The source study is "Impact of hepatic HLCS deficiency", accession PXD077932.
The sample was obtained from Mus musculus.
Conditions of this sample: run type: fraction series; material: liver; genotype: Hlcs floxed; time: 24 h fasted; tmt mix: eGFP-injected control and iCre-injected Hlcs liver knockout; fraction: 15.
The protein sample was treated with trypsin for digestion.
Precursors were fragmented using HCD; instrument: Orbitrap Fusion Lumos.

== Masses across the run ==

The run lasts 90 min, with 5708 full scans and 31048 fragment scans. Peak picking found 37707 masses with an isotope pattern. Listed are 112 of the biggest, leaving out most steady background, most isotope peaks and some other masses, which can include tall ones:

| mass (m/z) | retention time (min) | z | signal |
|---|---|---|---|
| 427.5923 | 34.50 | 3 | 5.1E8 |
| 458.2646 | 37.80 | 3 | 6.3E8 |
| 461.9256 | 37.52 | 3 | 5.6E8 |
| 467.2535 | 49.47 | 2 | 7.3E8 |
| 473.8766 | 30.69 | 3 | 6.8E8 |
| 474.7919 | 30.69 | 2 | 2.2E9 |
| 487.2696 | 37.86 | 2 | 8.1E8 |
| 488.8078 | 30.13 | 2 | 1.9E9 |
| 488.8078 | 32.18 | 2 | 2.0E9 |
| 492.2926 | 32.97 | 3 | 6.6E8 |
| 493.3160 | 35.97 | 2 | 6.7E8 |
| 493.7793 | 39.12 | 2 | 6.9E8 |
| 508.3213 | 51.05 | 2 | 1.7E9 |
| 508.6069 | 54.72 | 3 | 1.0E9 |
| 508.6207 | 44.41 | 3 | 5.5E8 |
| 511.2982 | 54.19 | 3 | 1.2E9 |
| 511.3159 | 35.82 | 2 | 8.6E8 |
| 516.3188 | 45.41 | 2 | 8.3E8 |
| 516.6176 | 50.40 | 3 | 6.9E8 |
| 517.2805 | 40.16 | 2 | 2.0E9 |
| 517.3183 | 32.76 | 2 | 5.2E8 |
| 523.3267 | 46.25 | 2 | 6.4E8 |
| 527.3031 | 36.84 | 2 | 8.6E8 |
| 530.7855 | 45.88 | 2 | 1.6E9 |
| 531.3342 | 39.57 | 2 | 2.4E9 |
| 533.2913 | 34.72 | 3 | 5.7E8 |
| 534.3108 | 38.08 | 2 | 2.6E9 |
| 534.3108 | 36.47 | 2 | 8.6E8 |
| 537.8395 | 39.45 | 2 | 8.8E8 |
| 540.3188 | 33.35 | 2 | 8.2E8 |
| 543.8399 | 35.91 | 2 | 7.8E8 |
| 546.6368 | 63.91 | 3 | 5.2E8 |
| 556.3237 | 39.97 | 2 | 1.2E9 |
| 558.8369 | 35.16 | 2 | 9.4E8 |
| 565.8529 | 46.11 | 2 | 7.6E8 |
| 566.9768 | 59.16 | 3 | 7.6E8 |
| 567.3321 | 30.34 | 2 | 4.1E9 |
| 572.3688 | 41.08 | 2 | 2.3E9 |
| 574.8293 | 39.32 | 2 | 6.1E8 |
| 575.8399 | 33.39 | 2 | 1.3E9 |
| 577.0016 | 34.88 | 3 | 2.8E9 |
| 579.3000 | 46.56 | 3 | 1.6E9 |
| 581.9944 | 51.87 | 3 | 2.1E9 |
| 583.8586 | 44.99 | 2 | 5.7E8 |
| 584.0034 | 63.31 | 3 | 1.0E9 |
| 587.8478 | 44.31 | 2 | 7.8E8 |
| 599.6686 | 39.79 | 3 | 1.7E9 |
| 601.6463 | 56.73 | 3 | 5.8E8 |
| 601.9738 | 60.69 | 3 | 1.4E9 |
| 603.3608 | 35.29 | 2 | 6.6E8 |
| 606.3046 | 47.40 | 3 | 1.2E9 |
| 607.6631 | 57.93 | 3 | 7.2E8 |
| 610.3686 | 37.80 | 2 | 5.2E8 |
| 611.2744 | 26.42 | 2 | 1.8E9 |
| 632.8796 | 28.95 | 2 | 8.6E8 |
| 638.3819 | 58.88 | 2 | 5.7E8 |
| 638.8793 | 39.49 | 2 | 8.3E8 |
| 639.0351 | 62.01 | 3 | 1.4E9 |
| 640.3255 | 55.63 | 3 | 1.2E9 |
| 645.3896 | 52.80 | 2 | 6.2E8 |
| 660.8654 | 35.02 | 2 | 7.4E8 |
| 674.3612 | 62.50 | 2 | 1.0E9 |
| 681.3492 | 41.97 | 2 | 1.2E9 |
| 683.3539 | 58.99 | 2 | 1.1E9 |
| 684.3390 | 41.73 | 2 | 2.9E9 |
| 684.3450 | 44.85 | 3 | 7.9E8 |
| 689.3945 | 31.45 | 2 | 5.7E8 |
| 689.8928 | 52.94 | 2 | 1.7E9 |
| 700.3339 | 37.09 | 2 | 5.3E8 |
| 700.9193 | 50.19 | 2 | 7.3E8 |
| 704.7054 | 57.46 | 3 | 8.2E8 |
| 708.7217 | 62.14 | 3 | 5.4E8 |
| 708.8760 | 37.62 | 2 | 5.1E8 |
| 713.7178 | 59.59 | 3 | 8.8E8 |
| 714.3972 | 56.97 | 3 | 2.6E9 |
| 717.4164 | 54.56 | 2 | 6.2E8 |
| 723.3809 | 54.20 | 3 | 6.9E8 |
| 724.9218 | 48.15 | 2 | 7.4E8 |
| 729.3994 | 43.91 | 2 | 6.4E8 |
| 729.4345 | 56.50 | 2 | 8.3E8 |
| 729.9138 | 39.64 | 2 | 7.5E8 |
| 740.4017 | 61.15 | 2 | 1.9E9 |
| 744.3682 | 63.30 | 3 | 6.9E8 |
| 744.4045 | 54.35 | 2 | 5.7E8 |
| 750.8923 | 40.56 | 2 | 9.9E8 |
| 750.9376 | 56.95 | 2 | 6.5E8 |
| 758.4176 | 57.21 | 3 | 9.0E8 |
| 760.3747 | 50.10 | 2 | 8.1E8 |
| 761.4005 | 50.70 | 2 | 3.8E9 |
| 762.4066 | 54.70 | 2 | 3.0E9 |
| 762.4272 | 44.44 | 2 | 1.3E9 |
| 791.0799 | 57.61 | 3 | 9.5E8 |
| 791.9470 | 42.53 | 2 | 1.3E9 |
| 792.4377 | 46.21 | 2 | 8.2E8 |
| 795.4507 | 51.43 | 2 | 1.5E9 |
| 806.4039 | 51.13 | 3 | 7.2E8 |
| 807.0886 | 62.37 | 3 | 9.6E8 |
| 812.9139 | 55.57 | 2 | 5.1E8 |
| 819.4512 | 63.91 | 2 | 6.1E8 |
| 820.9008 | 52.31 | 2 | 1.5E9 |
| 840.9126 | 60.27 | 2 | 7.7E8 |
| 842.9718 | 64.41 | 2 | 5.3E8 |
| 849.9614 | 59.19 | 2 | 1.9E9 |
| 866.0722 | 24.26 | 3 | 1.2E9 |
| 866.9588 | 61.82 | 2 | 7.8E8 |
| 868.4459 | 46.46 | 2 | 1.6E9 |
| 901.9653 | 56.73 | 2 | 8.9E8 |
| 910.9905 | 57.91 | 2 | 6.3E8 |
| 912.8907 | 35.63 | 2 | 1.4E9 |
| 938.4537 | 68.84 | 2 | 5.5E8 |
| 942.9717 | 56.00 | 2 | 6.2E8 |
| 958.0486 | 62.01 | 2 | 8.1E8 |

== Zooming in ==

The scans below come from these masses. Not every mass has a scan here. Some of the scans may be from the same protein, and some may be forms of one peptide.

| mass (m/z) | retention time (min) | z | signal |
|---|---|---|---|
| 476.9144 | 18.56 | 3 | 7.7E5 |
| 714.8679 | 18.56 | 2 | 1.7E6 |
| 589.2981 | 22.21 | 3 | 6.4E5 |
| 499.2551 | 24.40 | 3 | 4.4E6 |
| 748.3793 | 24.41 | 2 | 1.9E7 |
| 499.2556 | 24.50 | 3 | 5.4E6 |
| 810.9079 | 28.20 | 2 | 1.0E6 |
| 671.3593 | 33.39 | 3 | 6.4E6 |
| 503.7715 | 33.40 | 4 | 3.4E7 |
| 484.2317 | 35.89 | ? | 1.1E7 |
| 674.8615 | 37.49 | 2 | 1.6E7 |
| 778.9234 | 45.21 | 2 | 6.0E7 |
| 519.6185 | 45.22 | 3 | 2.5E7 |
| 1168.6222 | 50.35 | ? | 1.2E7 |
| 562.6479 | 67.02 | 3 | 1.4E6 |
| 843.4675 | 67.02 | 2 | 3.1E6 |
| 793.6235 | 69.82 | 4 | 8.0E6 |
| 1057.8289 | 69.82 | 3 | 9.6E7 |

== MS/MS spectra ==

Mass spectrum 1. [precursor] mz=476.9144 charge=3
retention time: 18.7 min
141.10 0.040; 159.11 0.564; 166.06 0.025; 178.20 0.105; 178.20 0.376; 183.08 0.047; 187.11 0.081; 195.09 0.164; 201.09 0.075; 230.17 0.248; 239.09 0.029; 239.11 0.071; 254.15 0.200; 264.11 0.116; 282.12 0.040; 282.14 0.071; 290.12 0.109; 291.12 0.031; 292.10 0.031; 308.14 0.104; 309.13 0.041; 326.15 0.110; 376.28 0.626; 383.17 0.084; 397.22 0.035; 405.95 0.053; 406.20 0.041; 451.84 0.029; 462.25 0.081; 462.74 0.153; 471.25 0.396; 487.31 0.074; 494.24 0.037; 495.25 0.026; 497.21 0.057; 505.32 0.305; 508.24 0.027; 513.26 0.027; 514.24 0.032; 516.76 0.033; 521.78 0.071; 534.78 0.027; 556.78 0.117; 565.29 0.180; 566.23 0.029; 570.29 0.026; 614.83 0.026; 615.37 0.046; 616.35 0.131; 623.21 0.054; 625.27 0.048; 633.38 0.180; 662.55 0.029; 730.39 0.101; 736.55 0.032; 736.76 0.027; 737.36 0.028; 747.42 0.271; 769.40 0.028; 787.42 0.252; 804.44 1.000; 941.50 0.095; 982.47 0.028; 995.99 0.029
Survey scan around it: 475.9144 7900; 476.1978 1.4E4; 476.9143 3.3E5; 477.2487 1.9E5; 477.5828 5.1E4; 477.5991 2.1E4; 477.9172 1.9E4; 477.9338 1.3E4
Peak labels: 804.44 y5; 376.28 y1; 159.11 internal-SV-CO; 471.25 y6²⁺; 505.32 y2; 747.42 y4; 787.42 y5-NH3; 230.17 cleaved tag; 565.29 y8²⁺; 633.38 y3; 195.09 internal-HG; 462.74 y6-NH3²⁺; 616.35 y3-NH3; 556.78 y8-NH3²⁺; 326.15 internal-STH; 308.14 internal-STH-H2O; 730.39 y4-NH3; 941.50 y6; 383.17 internal-STHG; 187.11 internal-SV; 462.25 y6-H2O²⁺; 201.09 b2; 487.31 y2-H2O; 239.11 internal-TH; 282.14 b3-H2O; 521.78 y7²⁺; 183.08 b2-H2O; 615.37 y3-H2O; 309.13 internal-HGN; 513.26 y7-NH3²⁺; 614.83 y9²⁺
Assignment: (+42.01)-ASVSTHGNQEK(+229.16)
Conf.: very strong
Source protein: OCIA domain-containing protein 2 (Ociad2, Q9D8W7)

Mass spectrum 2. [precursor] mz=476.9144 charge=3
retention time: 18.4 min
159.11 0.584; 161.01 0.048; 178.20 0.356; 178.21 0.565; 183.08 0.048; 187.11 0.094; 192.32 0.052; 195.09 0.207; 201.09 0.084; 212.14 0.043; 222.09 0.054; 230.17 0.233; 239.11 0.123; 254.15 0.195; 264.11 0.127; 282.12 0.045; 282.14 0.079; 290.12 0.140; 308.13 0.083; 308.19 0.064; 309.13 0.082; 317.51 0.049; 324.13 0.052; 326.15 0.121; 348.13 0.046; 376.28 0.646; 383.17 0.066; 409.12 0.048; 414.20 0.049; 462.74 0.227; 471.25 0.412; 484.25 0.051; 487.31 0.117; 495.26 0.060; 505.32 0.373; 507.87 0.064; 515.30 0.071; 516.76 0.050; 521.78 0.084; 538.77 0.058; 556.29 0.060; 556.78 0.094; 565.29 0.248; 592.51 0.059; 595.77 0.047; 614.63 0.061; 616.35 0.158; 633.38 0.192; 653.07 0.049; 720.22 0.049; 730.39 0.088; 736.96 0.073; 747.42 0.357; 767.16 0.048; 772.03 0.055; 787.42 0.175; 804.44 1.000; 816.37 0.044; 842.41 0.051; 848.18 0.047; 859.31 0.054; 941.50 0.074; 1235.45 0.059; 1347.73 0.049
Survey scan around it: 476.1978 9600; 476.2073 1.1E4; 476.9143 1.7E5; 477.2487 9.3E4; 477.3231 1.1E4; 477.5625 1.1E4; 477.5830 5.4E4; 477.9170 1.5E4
Same precursor as scan 1 and at about the same time. The peaks in common include that scan's y2, y3, y4, y5, y6, y6²⁺, y7²⁺ and y8²⁺.
Peak labels: 804.44 y5; 376.28 y1; 159.11 internal-SV-CO; 471.25 y6²⁺; 505.32 y2; 747.42 y4; 565.29 y8²⁺; 230.17 cleaved tag; 462.74 y6-NH3²⁺; 195.09 internal-HG; 633.38 y3; 787.42 y5-NH3; 616.35 y3-NH3; 239.11 internal-TH; 326.15 internal-STH; 487.31 y2-H2O; 556.78 y8-NH3²⁺; 187.11 internal-SV; 730.39 y4-NH3; 201.09 b2; 521.78 y7²⁺; 308.13 internal-STH-H2O; 309.13 internal-HGN; 282.14 b3-H2O; 941.50 y6; 383.17 internal-STHG; 308.19 y3-H2O²⁺; 556.29 y8-H2O²⁺; 183.08 b2-H2O
Assignment: (+42.01)-ASVSTHGNQEK(+229.16)
Conf.: very strong
Source protein: OCIA domain-containing protein 2 (Ociad2, Q9D8W7)

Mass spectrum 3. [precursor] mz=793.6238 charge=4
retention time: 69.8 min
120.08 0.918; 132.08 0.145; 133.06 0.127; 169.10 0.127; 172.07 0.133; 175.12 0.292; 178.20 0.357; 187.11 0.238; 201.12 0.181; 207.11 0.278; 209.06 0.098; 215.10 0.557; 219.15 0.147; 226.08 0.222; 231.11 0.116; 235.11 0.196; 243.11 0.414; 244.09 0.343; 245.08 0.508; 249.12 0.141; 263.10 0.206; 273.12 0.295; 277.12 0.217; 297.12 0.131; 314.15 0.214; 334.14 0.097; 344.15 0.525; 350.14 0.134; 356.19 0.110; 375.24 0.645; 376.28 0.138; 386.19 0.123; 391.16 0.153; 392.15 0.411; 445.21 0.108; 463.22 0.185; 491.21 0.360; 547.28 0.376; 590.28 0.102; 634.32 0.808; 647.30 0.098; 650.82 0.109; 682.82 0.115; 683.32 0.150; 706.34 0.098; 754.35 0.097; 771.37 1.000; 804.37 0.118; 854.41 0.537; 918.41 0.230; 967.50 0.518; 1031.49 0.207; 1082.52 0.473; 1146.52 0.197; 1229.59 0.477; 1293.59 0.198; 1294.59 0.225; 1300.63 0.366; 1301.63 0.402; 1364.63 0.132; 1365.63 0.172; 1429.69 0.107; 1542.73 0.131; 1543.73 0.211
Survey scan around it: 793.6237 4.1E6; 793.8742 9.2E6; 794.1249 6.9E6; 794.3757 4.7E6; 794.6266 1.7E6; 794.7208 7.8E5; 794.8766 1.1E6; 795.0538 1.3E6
Peak labels: 771.37 y7; 120.08 F immonium; 634.32 y6; 375.24 y3; 215.10 b2; 854.41 y8-CH4SO; 344.15 b3; 967.50 y9-CH4SO; 245.08 internal-DE; 1229.59 y11-CH4SO; 1082.52 y10-CH4SO; 243.11 internal-NQ; 392.15 internal-DEF; 1301.63 y12-CH4SO isotope; 547.28 y5; 1300.63 y12-CH4SO; 491.21 b4; 244.09 internal-DQ; 273.12 internal-TGN; 175.12 y1; 207.11 internal-SF-CO; 187.11 a2; 918.41 y8; 1294.59 y11 isotope; 277.12 internal-EF; 314.15 internal-NQA; 1543.73 y14-CH4SO isotope; 1031.49 y9; 263.10 internal-FD; 1293.59 y11; 1146.52 y10; 235.11 internal-SF; 463.22 a4; 201.12 internal-VT; 1365.63 y12 isotope; 391.16 internal-FDQ; 683.32 y12²⁺ isotope; 249.12 internal-EF-CO; 350.14 internal-SFD; 172.07 internal-GN; 1364.63 y12; 1542.73 y14-CH4SO; 386.19 y7²⁺; 682.82 y12²⁺; 356.19 internal-QIN; 650.82 y12-CH4SO²⁺; 590.28 b5; 647.30 y11²⁺; 334.14 internal-AFD; 754.35 y7-NH3
Assignment: VDEFVTGNLSFDQINQAFDLM(+15.99)HSGDSIR
Conf.: very strong
Source protein: Alcohol dehydrogenase class-3 (Adh5, P28474)

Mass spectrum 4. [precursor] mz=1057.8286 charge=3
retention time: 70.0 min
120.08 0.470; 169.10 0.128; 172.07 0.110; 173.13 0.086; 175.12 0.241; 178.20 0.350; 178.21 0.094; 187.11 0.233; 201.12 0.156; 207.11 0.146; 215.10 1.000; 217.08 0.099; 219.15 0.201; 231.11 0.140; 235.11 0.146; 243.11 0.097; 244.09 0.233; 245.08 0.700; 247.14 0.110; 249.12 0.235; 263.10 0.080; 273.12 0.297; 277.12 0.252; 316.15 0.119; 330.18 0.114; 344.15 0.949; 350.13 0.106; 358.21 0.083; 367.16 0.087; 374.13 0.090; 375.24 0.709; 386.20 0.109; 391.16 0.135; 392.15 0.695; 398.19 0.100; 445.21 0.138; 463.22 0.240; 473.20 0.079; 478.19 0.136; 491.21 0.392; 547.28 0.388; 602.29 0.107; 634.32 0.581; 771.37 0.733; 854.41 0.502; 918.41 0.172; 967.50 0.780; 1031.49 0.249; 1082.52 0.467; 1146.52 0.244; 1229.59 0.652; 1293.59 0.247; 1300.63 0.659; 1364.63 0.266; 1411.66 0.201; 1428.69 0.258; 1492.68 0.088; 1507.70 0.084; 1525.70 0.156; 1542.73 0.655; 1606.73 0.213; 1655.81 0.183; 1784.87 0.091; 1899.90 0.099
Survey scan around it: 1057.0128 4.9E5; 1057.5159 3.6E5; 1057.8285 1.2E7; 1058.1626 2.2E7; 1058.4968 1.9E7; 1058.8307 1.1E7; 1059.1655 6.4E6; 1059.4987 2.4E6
The same neutral mass as scan 3, at another charge and at about the same time. Recurring here: that scan's y5, y6, y7, y8, y9, y10, y11 and y12.
Peak labels: 215.10 b2; 344.15 b3; 967.50 y9-CH4SO; 771.37 y7; 375.24 y3; 245.08 internal-DE; 392.15 internal-DEF; 1300.63 y12-CH4SO; 1542.73 y14-CH4SO; 1229.59 y11-CH4SO; 634.32 y6; 854.41 y8-CH4SO; 120.08 F immonium; 1082.52 y10-CH4SO; 491.21 b4; 547.28 y5; 273.12 internal-TGN; 1364.63 y12; 1428.69 y13-CH4SO; 277.12 internal-EF; 1031.49 y9; 1293.59 y11; 1146.52 y10; 175.12 y1; 463.22 a4; 249.12 internal-EF-CO; 244.09 internal-DQ; 187.11 a2; 1606.73 y14; 219.15 internal-FV-CO; 1655.81 y15-CH4SO; 918.41 y8; 201.12 internal-VT; 235.11 internal-SF; 207.11 internal-SF-CO; 478.19 internal-SFDQ; 391.16 internal-FDQ; 316.15 a3; 247.14 internal-FV; 172.07 internal-GN; 386.20 internal-TGNL; 350.13 internal-SFD; 217.08 internal-DE-CO; 243.11 internal-NQ; 374.13 internal-DEF-H2O; 1492.68 y13; 173.13 internal-VT-CO; 358.21 y3-NH3; 263.10 internal-FD; 473.20 b4-H2O
Assignment: VDEFVTGNLSFDQINQAFDLM(+15.99)HSGDSIR
Conf.: very strong
Source protein: Alcohol dehydrogenase class-3 (Adh5, P28474)

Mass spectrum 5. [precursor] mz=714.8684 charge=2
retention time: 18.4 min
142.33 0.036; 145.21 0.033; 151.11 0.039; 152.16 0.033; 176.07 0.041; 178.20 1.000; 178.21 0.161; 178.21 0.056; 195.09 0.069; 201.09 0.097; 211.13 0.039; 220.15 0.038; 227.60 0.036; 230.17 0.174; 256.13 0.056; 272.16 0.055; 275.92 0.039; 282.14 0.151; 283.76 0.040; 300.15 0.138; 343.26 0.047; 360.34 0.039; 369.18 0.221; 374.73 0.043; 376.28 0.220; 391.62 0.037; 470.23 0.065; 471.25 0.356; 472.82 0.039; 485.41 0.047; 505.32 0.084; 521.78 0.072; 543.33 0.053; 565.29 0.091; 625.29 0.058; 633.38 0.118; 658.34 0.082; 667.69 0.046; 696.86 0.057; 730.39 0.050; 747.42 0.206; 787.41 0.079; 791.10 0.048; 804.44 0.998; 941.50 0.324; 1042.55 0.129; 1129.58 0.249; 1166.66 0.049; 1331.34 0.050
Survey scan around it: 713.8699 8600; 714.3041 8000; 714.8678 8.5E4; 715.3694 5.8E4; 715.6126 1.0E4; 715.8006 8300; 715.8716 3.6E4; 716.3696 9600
The same neutral mass as scan 1, in a different charge state and at about the same time. Shared peaks include scan 1's y2, y3, y4, y5, y6, y6²⁺, y7²⁺ and y8²⁺.
Peak labels: 804.44 y5; 471.25 y6²⁺; 941.50 y6; 1129.58 y8; 369.18 b4-H2O; 376.28 y1; 747.42 y4; 230.17 cleaved tag; 282.14 b3-H2O; 300.15 b3; 1042.55 y7; 633.38 y3; 201.09 b2; 565.29 y8²⁺; 505.32 y2; 658.34 y10²⁺; 787.41 y5-NH3; 521.78 y7²⁺; 195.09 internal-HG; 470.23 b5-H2O; 625.29 b6; 272.16 a3; 730.39 y4-NH3
Assignment: (+42.01)-ASVSTHGNQEK(+229.16)
Conf.: very strong
Source protein: OCIA domain-containing protein 2 (Ociad2, Q9D8W7)

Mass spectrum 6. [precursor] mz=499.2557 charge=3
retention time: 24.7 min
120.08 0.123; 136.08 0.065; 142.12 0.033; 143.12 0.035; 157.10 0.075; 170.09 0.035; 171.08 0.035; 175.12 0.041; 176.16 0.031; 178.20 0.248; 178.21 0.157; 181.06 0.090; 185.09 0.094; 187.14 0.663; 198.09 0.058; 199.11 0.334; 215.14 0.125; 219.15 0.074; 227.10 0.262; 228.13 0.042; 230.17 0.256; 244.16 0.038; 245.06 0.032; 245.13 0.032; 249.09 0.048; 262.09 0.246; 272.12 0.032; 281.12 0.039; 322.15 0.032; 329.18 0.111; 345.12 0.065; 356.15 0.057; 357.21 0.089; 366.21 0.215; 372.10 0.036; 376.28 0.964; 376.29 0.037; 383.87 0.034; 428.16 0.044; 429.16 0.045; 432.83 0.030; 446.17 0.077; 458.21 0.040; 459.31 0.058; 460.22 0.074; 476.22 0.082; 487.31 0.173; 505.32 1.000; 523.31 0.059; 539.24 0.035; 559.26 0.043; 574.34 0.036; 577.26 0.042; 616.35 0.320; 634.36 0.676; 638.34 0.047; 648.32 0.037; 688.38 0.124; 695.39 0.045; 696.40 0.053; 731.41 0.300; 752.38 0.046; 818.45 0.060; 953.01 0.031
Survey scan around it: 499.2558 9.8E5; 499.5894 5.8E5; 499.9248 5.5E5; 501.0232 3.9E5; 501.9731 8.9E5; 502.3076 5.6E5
Peak labels: 505.32 y2; 376.28 y1; 634.36 y3; 187.14 a2; 199.11 internal-PE-CO; 616.35 y3-H2O; 731.41 y4; 227.10 internal-PE; 230.17 cleaved tag; 262.09 internal-NM(+15.99); 366.21 y4²⁺; 487.31 y2-H2O; 215.14 b2; 329.18 b3; 185.09 internal-SP; 357.21 y4-H2O²⁺; 476.22 b4; 157.10 internal-SP-CO; 818.45 y5; 356.15 internal-PEE; 249.09 internal-M(+15.99)T; 559.26 b5-H2O; 228.13 internal-LN; 577.26 b5; 458.21 b4-H2O; 244.16 y2-H2O²⁺
Assignment: TLNM(+15.99)TTSPEEK(+229.16)
Conf.: very strong
Source protein: GMP synthase [glutamine-hydrolyzing] (Gmps, Q3THK7)

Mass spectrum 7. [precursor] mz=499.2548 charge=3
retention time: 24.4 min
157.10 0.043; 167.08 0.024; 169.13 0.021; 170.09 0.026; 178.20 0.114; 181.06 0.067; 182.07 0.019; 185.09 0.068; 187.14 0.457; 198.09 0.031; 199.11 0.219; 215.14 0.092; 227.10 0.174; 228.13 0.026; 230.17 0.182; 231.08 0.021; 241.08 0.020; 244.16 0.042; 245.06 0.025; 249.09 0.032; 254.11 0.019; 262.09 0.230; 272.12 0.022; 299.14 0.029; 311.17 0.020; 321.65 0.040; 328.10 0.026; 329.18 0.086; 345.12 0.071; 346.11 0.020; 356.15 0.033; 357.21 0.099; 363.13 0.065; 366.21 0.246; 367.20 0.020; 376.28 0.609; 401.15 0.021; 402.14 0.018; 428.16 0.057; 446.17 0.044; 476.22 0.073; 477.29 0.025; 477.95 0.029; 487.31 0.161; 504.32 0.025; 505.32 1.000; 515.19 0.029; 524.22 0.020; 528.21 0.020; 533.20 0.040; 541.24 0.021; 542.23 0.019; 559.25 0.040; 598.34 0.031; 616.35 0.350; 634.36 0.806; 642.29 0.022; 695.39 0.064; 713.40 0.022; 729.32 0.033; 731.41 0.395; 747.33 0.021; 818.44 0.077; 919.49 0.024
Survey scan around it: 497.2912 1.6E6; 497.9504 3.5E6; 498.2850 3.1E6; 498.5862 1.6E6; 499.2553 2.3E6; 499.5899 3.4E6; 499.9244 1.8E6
Same precursor as scan 6 and at about the same time. Shared peaks include that scan's b3, b4, y1, y2, y3, y4, y4²⁺ and y5.
Peak labels: 505.32 y2; 634.36 y3; 376.28 y1; 187.14 a2; 731.41 y4; 616.35 y3-H2O; 366.21 y4²⁺; 262.09 internal-NM(+15.99); 199.11 internal-PE-CO; 230.17 cleaved tag; 227.10 internal-PE; 487.31 y2-H2O; 357.21 y4-H2O²⁺; 215.14 b2; 329.18 b3; 818.44 y5; 476.22 b4; 345.12 internal-NM(+15.99)T-H2O; 185.09 internal-SP; 363.13 internal-NM(+15.99)T; 157.10 internal-SP-CO; 244.16 y2-H2O²⁺; 559.25 b5-H2O; 356.15 internal-PEE; 249.09 internal-M(+15.99)T; 228.13 internal-LN; 919.49 y6; 167.08 internal-SP-H2O; 713.40 y4-H2O; 231.08 internal-M(+15.99)T-H2O; 747.33 b7-H2O; 311.17 b3-H2O
Assignment: TLNM(+15.99)TTSPEEK(+229.16)
Conf.: very strong
Source protein: GMP synthase [glutamine-hydrolyzing] (Gmps, Q3THK7)

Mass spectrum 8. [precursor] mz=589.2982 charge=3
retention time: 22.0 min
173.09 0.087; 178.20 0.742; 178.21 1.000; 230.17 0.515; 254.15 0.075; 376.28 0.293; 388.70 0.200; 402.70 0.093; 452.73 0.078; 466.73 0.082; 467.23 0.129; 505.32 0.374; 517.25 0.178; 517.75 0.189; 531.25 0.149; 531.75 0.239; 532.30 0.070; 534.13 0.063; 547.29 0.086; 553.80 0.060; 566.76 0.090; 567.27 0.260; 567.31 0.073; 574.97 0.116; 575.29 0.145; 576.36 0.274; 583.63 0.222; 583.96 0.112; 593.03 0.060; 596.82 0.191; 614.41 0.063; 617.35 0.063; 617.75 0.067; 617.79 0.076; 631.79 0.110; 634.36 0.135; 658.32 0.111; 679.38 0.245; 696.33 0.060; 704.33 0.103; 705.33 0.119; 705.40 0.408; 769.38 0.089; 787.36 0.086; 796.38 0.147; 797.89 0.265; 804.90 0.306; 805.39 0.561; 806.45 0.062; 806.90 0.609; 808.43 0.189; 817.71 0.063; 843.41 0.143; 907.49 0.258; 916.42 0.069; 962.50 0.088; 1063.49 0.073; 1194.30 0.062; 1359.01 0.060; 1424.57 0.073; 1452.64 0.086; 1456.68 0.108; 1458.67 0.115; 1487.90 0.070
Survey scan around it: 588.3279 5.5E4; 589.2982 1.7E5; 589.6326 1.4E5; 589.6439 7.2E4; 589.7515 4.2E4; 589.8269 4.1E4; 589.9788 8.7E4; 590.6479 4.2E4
Peak labels: 230.17 cleaved tag; 705.40 y4; 505.32 y2; 376.28 y1; 531.25 b6²⁺; 634.36 y3; 658.32 b3-NH3; 402.70 b4²⁺; 566.76 b7²⁺; 962.50 y6; 787.36 b4-NH3; 466.73 b5²⁺
Assignment: (+229.16)-REC(+57.02)EQEAEEK(+229.16)
Conf.: very strong
Source protein: Golgin subfamily A member 4 (Golga4, Q91VW5)
Probably co-isolated: (+229.16)-SEEERTTEAEK(+229.16) [z=3] - 575.29 b3; 576.36 y3; 704.33 b4; 806.45 y5; 907.49 y6

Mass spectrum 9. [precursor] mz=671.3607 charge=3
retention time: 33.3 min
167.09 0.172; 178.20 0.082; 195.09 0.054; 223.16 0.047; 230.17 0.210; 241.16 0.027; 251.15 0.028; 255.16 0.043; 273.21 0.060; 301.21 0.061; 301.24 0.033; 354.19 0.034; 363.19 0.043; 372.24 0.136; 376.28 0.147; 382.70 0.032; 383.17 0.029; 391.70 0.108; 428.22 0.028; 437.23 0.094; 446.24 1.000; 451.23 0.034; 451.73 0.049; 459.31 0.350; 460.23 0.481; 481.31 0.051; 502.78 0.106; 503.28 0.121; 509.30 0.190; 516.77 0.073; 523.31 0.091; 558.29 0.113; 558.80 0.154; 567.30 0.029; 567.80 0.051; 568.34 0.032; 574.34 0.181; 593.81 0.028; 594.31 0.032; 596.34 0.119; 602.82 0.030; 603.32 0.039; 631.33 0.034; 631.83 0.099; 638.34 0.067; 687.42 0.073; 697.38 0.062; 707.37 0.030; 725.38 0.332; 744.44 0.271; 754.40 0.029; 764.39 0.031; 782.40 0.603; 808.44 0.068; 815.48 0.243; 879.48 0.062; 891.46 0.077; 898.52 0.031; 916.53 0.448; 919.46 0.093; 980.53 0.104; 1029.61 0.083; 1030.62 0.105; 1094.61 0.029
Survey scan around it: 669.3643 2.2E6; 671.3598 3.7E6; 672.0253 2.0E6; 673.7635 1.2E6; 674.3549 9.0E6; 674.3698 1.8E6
Peak labels: 782.40 b6; 460.23 b7²⁺; 916.53 y7-CH4SO; 459.31 y2-CH4SO; 725.38 b5; 744.44 y5-CH4SO; 815.48 y6-CH4SO; 230.17 cleaved tag; 509.30 b3; 574.34 y3-CH4SO; 167.09 internal-GH-CO; 558.80 b9-H2O²⁺ isotope; 376.28 y1; 372.24 b2; 596.34 b4; 558.29 b9-H2O²⁺; 391.70 b6²⁺; 1030.62 y8-CH4SO isotope; 980.53 y7; 919.46 b7; 523.31 y2; 1029.61 y8-CH4SO; 891.46 a7; 687.42 y4-CH4SO; 516.77 b8²⁺; 808.44 y5; 638.34 y3; 697.38 a5; 879.48 y6; 301.21 b1; 273.21 a1; 195.09 internal-GH; 481.31 a3; 223.16 internal-HI-CO; 363.19 b5²⁺; 255.16 b3²⁺; 603.32 b10²⁺ isotope; 354.19 b5-H2O²⁺; 451.23 b7-H2O²⁺; 631.33 b11²⁺; 594.31 b10-H2O²⁺ isotope; 382.70 b6-H2O²⁺; 568.34 a4; 764.39 b6-H2O; 707.37 b5-H2O; 602.82 b10²⁺; 567.30 b9²⁺; 754.40 a6; 251.15 internal-HI; 593.81 b10-H2O²⁺
Assignment: (+229.16)-AAHSEGHITAGLDM(+15.99)K(+229.16)
Conf.: very strong
Source protein: T-complex protein 1 subunit beta (Cct2, P80314)

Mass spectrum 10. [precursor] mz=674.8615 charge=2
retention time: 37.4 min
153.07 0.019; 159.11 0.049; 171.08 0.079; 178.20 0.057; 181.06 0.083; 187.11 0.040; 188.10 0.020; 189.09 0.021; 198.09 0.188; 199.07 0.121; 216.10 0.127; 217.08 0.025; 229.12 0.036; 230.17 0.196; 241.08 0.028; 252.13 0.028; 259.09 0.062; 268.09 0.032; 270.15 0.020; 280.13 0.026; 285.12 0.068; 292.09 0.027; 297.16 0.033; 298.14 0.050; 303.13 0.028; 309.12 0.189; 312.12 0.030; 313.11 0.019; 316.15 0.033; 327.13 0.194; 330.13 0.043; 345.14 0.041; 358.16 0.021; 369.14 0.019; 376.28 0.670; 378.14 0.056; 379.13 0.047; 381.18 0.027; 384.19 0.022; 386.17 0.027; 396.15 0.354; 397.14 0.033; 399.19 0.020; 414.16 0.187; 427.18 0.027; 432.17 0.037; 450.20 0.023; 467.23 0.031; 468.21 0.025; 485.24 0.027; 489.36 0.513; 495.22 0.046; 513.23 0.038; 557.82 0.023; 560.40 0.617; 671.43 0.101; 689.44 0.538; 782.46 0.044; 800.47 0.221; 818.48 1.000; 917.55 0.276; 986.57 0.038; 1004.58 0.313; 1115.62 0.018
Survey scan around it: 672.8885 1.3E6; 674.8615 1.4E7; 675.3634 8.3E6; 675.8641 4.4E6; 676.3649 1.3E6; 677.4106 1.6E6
Peak labels: 818.48 y5; 376.28 y1; 560.40 y3; 689.44 y4; 489.36 y2; 1004.58 y7; 917.55 y6; 800.47 y5-H2O; 230.17 cleaved tag; 327.13 b3-H2O; 198.09 internal-SQ-H2O; 414.16 b4-H2O; 216.10 internal-SQ; 199.07 b2-H2O; 671.43 y4-H2O; 285.12 internal-SQS-H2O; 259.09 internal-EE; 298.14 internal-SVE-H2O; 159.11 internal-SV-CO; 330.13 internal-EEA; 345.14 b3; 187.11 internal-SV; 986.57 y7-H2O; 513.23 b5-H2O; 432.17 b4; 229.12 internal-VE; 316.15 internal-SVE; 312.12 internal-EEA-H2O; 241.08 internal-EE-H2O; 303.13 internal-SQS; 217.08 b2; 557.82 y8-H2O²⁺; 358.16 internal-VEE; 189.09 a2; 188.10 internal-SQ-CO; 1115.62 y8-NH3
Assignment: ESQSVEEALK(+229.16)
Conf.: very strong
Source protein: GMP synthase [glutamine-hydrolyzing] (Gmps, Q3THK7)

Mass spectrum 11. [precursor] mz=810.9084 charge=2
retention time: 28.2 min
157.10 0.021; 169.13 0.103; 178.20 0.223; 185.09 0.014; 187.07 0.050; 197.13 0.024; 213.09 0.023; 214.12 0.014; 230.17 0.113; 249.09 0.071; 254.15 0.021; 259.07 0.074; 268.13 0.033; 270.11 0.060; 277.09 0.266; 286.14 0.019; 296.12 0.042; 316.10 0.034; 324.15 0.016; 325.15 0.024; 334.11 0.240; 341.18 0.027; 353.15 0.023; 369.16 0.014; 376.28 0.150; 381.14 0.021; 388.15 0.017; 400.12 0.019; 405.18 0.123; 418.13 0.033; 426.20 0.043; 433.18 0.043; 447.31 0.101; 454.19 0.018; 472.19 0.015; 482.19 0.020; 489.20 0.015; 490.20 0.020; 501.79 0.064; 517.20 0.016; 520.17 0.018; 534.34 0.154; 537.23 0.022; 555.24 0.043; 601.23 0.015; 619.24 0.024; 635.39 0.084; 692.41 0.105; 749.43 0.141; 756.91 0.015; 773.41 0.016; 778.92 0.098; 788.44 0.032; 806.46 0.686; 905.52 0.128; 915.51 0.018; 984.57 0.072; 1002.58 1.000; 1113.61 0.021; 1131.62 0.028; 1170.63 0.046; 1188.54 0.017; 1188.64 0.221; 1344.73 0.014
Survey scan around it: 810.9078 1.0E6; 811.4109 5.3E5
Peak labels: 1002.58 y9; 806.46 y7; 277.09 b2; 334.11 b3; 1188.64 y11; 534.34 y3; 376.28 y1; 749.43 y6; 905.52 y8; 405.18 a4; 230.17 cleaved tag; 692.41 y5; 169.13 internal-PV-CO; 447.31 y2; 635.39 y4; 259.07 b2-H2O; 984.57 y9-H2O; 249.09 a2; 501.79 y9²⁺; 270.11 b3-CH4SO; 187.07 internal-EG; 1170.63 y11-H2O; 433.18 b4; 555.24 b6-CH4SO; 426.20 b5-CH4SO; 316.10 b3-H2O; 268.13 internal-EGV-H2O; 788.44 y7-H2O; 1131.62 y10; 619.24 b6; 197.13 internal-PV; 213.09 b2-CH4SO; 254.15 internal-PVG; 1113.61 y10-H2O; 157.10 internal-GV; 490.20 b5; 286.14 internal-EGV; 472.19 b5-H2O; 601.23 b6-H2O; 1344.73 y13; 214.12 internal-GVG
Assignment: M(+15.99)EGVGEPVGGGTSAK(+229.16)
Conf.: very strong
Source protein: Golgin subfamily A member 4 (Golga4, Q91VW5)

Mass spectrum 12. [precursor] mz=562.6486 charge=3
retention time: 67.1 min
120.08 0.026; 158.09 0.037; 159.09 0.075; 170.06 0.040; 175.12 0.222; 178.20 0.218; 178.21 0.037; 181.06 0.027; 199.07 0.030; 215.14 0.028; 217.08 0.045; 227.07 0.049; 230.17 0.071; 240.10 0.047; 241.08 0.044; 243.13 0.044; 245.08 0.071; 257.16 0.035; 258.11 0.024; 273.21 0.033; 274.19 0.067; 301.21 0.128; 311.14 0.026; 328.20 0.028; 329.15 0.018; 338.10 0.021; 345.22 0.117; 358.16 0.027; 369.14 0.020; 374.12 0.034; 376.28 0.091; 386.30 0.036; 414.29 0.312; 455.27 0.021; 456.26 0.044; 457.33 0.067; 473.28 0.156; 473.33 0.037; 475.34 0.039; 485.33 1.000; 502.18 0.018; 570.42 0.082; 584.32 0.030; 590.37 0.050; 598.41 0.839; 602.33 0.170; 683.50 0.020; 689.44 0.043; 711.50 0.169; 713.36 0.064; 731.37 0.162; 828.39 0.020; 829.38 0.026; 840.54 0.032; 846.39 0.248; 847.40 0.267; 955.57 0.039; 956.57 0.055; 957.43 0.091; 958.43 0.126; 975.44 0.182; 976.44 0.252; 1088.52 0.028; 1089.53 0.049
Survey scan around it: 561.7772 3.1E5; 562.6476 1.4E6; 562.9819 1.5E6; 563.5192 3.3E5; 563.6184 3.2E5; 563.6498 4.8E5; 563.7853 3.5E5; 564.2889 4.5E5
Peak labels: 485.33 b3; 598.41 b4; 414.29 b2; 847.40 y7 isotope; 846.39 y7; 175.12 y1; 975.44 y8; 602.33 y5; 711.50 b5; 731.37 y6; 473.28 y4; 301.21 b1; 345.22 y3; 957.43 y8-H2O; 570.42 a4; 245.08 internal-ED; 230.17 cleaved tag; 274.19 y2; 457.33 a3; 713.36 y6-H2O; 227.07 internal-ED-H2O; 240.10 internal-EQ-H2O; 217.08 internal-ED-CO; 243.13 internal-LE; 456.26 y4-NH3; 955.57 b7; 158.09 y1-NH3; 386.30 a2; 257.16 y2-NH3; 374.12 internal-EDE; 273.21 a1; 840.54 b6; 584.32 y5-H2O; 328.20 y3-NH3; 215.14 internal-LE-CO; 1088.52 y9; 358.16 internal-LED; 311.14 internal-EQA-H2O; 258.11 internal-EQ; 455.27 y4-H2O; 683.50 a5; 828.39 y7-H2O; 329.15 internal-EQA; 502.18 internal-DEEQ
Assignment: (+229.16)-ALALLEDEEQAVR
Conf.: very strong
Source protein: Extended synaptotagmin-2 (Esyt2, Q3TZZ7)

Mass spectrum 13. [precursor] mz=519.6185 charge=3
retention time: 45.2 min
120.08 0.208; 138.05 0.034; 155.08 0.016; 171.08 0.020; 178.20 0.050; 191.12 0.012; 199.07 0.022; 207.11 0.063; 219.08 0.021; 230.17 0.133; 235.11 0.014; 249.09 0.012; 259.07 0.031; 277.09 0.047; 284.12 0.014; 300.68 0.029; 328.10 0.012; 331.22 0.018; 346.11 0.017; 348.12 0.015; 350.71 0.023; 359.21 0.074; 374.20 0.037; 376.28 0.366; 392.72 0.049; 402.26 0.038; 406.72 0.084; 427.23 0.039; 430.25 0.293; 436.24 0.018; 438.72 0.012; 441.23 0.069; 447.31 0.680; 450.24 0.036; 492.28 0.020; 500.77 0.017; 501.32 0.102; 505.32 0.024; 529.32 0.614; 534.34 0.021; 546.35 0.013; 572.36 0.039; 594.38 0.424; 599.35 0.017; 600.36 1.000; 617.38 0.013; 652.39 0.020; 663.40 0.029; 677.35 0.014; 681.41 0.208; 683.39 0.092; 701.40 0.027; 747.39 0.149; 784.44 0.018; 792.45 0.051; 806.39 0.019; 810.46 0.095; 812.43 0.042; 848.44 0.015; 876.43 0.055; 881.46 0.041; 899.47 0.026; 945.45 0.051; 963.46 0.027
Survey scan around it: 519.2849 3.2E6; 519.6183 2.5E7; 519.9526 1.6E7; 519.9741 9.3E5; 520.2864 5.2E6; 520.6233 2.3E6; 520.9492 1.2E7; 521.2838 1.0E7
Peak labels: 600.36 b4; 447.31 y2; 529.32 b3; 594.38 y3; 376.28 y1; 430.25 b2; 120.08 F immonium; 681.41 y4; 747.39 b5; 230.17 cleaved tag; 501.32 a3; 810.46 y5; 683.39 b5-CH4SO; 359.21 b1; 207.11 internal-SF-CO; 876.43 b6; 945.45 b7-H2O; 792.45 y5-H2O; 277.09 internal-M(+15.99)E; 812.43 b6-CH4SO; 572.36 a4; 402.26 a2; 259.07 internal-M(+15.99)E-H2O; 663.40 y4-H2O; 963.46 b7; 899.47 b7-CH4SO; 219.08 internal-AM(+15.99); 331.22 a1; 348.12 internal-AM(+15.99)E; 848.44 a6; 235.11 internal-SF; 249.09 internal-M(+15.99)E-CO
Assignment: (+229.16)-EAVAM(+15.99)ESFAK(+229.16)
Conf.: very strong
Source protein: T-complex protein 1 subunit beta (Cct2, P80314)

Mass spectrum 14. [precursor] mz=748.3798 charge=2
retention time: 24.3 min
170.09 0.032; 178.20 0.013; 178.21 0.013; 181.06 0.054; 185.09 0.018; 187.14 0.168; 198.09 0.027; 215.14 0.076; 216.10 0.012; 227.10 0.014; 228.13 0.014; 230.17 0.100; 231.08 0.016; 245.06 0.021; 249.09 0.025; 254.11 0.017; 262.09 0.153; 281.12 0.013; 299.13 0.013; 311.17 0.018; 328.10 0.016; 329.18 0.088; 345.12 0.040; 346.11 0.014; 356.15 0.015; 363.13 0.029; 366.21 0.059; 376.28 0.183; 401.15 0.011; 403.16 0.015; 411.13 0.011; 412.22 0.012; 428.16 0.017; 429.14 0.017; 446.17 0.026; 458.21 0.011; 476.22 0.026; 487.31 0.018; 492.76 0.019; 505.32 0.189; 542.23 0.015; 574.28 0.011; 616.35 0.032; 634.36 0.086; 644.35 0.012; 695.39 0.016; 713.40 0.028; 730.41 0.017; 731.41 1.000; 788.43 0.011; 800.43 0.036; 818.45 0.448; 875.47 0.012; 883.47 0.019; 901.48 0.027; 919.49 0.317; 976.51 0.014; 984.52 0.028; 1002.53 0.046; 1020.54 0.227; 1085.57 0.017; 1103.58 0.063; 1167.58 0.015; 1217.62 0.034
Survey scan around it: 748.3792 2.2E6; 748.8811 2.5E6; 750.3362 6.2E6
The same neutral mass as scan 6, at another charge and at about the same time. Recurring here: scan 6's b2, b3, b4, y1, y2, y3, y4 and y5.
Peak labels: 731.41 y4; 818.45 y5; 919.49 y6; 1020.54 y7; 505.32 y2; 376.28 y1; 187.14 a2; 262.09 internal-NM(+15.99); 230.17 cleaved tag; 329.18 b3; 634.36 y3; 215.14 b2; 1103.58 y8-CH4SO; 1002.53 y7-H2O; 345.12 internal-NM(+15.99)T-H2O; 800.43 y5-H2O; 1217.62 y9-CH4SO; 616.35 y3-H2O; 363.13 internal-NM(+15.99)T; 713.40 y4-H2O; 901.48 y6-H2O; 476.22 b4; 249.09 internal-M(+15.99)T; 185.09 internal-SP; 311.17 b3-H2O; 487.31 y2-H2O; 231.08 internal-M(+15.99)T-H2O; 1167.58 y8; 356.15 internal-PEE; 228.13 internal-LN; 227.10 internal-PE; 412.22 b4-CH4SO; 458.21 b4-H2O
Assignment: TLNM(+15.99)TTSPEEK(+229.16)
Conf.: very strong
Source protein: GMP synthase [glutamine-hydrolyzing] (Gmps, Q3THK7)

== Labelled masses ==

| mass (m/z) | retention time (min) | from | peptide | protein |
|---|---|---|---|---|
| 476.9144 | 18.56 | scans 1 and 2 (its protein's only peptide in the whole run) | (+42.01)-ASVSTHGNQEK(+229.16) | Ociad2 (rests on one peptide) |
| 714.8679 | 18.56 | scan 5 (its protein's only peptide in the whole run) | (+42.01)-ASVSTHGNQEK(+229.16) | Ociad2 (rests on one peptide) |
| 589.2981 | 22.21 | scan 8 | (+229.16)-REC(+57.02)EQEAEEK(+229.16) | Golga4 |
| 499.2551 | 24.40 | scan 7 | TLNM(+15.99)TTSPEEK(+229.16) | Gmps |
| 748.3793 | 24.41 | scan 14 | TLNM(+15.99)TTSPEEK(+229.16) | Gmps |
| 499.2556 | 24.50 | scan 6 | TLNM(+15.99)TTSPEEK(+229.16) | Gmps |
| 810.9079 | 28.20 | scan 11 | M(+15.99)EGVGEPVGGGTSAK(+229.16) | Golga4 |
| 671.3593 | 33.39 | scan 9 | (+229.16)-AAHSEGHITAGLDM(+15.99)K(+229.16) | Cct2 |
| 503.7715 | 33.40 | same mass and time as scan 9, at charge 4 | (+229.16)-AAHSEGHITAGLDM(+15.99)K(+229.16) | Cct2 |
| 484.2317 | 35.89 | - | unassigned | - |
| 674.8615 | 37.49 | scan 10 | ESQSVEEALK(+229.16) | Gmps |
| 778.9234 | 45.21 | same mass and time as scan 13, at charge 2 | (+229.16)-EAVAM(+15.99)ESFAK(+229.16) | Cct2 |
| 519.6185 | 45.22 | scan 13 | (+229.16)-EAVAM(+15.99)ESFAK(+229.16) | Cct2 |
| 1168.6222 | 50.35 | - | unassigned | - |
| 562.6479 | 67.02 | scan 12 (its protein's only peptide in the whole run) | (+229.16)-ALALLEDEEQAVR | Esyt2 (rests on one peptide) |
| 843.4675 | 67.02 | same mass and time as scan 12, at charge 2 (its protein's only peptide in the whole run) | (+229.16)-ALALLEDEEQAVR | Esyt2 (rests on one peptide) |
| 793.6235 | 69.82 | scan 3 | VDEFVTGNLSFDQINQAFDLM(+15.99)HSGDSIR | Adh5 |
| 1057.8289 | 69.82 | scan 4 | VDEFVTGNLSFDQINQAFDLM(+15.99)HSGDSIR | Adh5 |

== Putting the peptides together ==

- Scans 6, 7, 10 and 14: 2 peptides of GMP synthase [glutamine-hydrolyzing] (Gmps, Q3THK7). These scans cover residues 279-288 and 326-336 of its 693 residues.
- Scans 8 and 11: 2 peptides of Golgin subfamily A member 4 (Golga4, Q91VW5). These scans cover residues 285-299 and 1980-1989 of its 2238 residues.
- Scans 9 and 13: 2 peptides of T-complex protein 1 subunit beta (Cct2, P80314). These scans cover residues 432-441 and 467-481 of its 535 residues.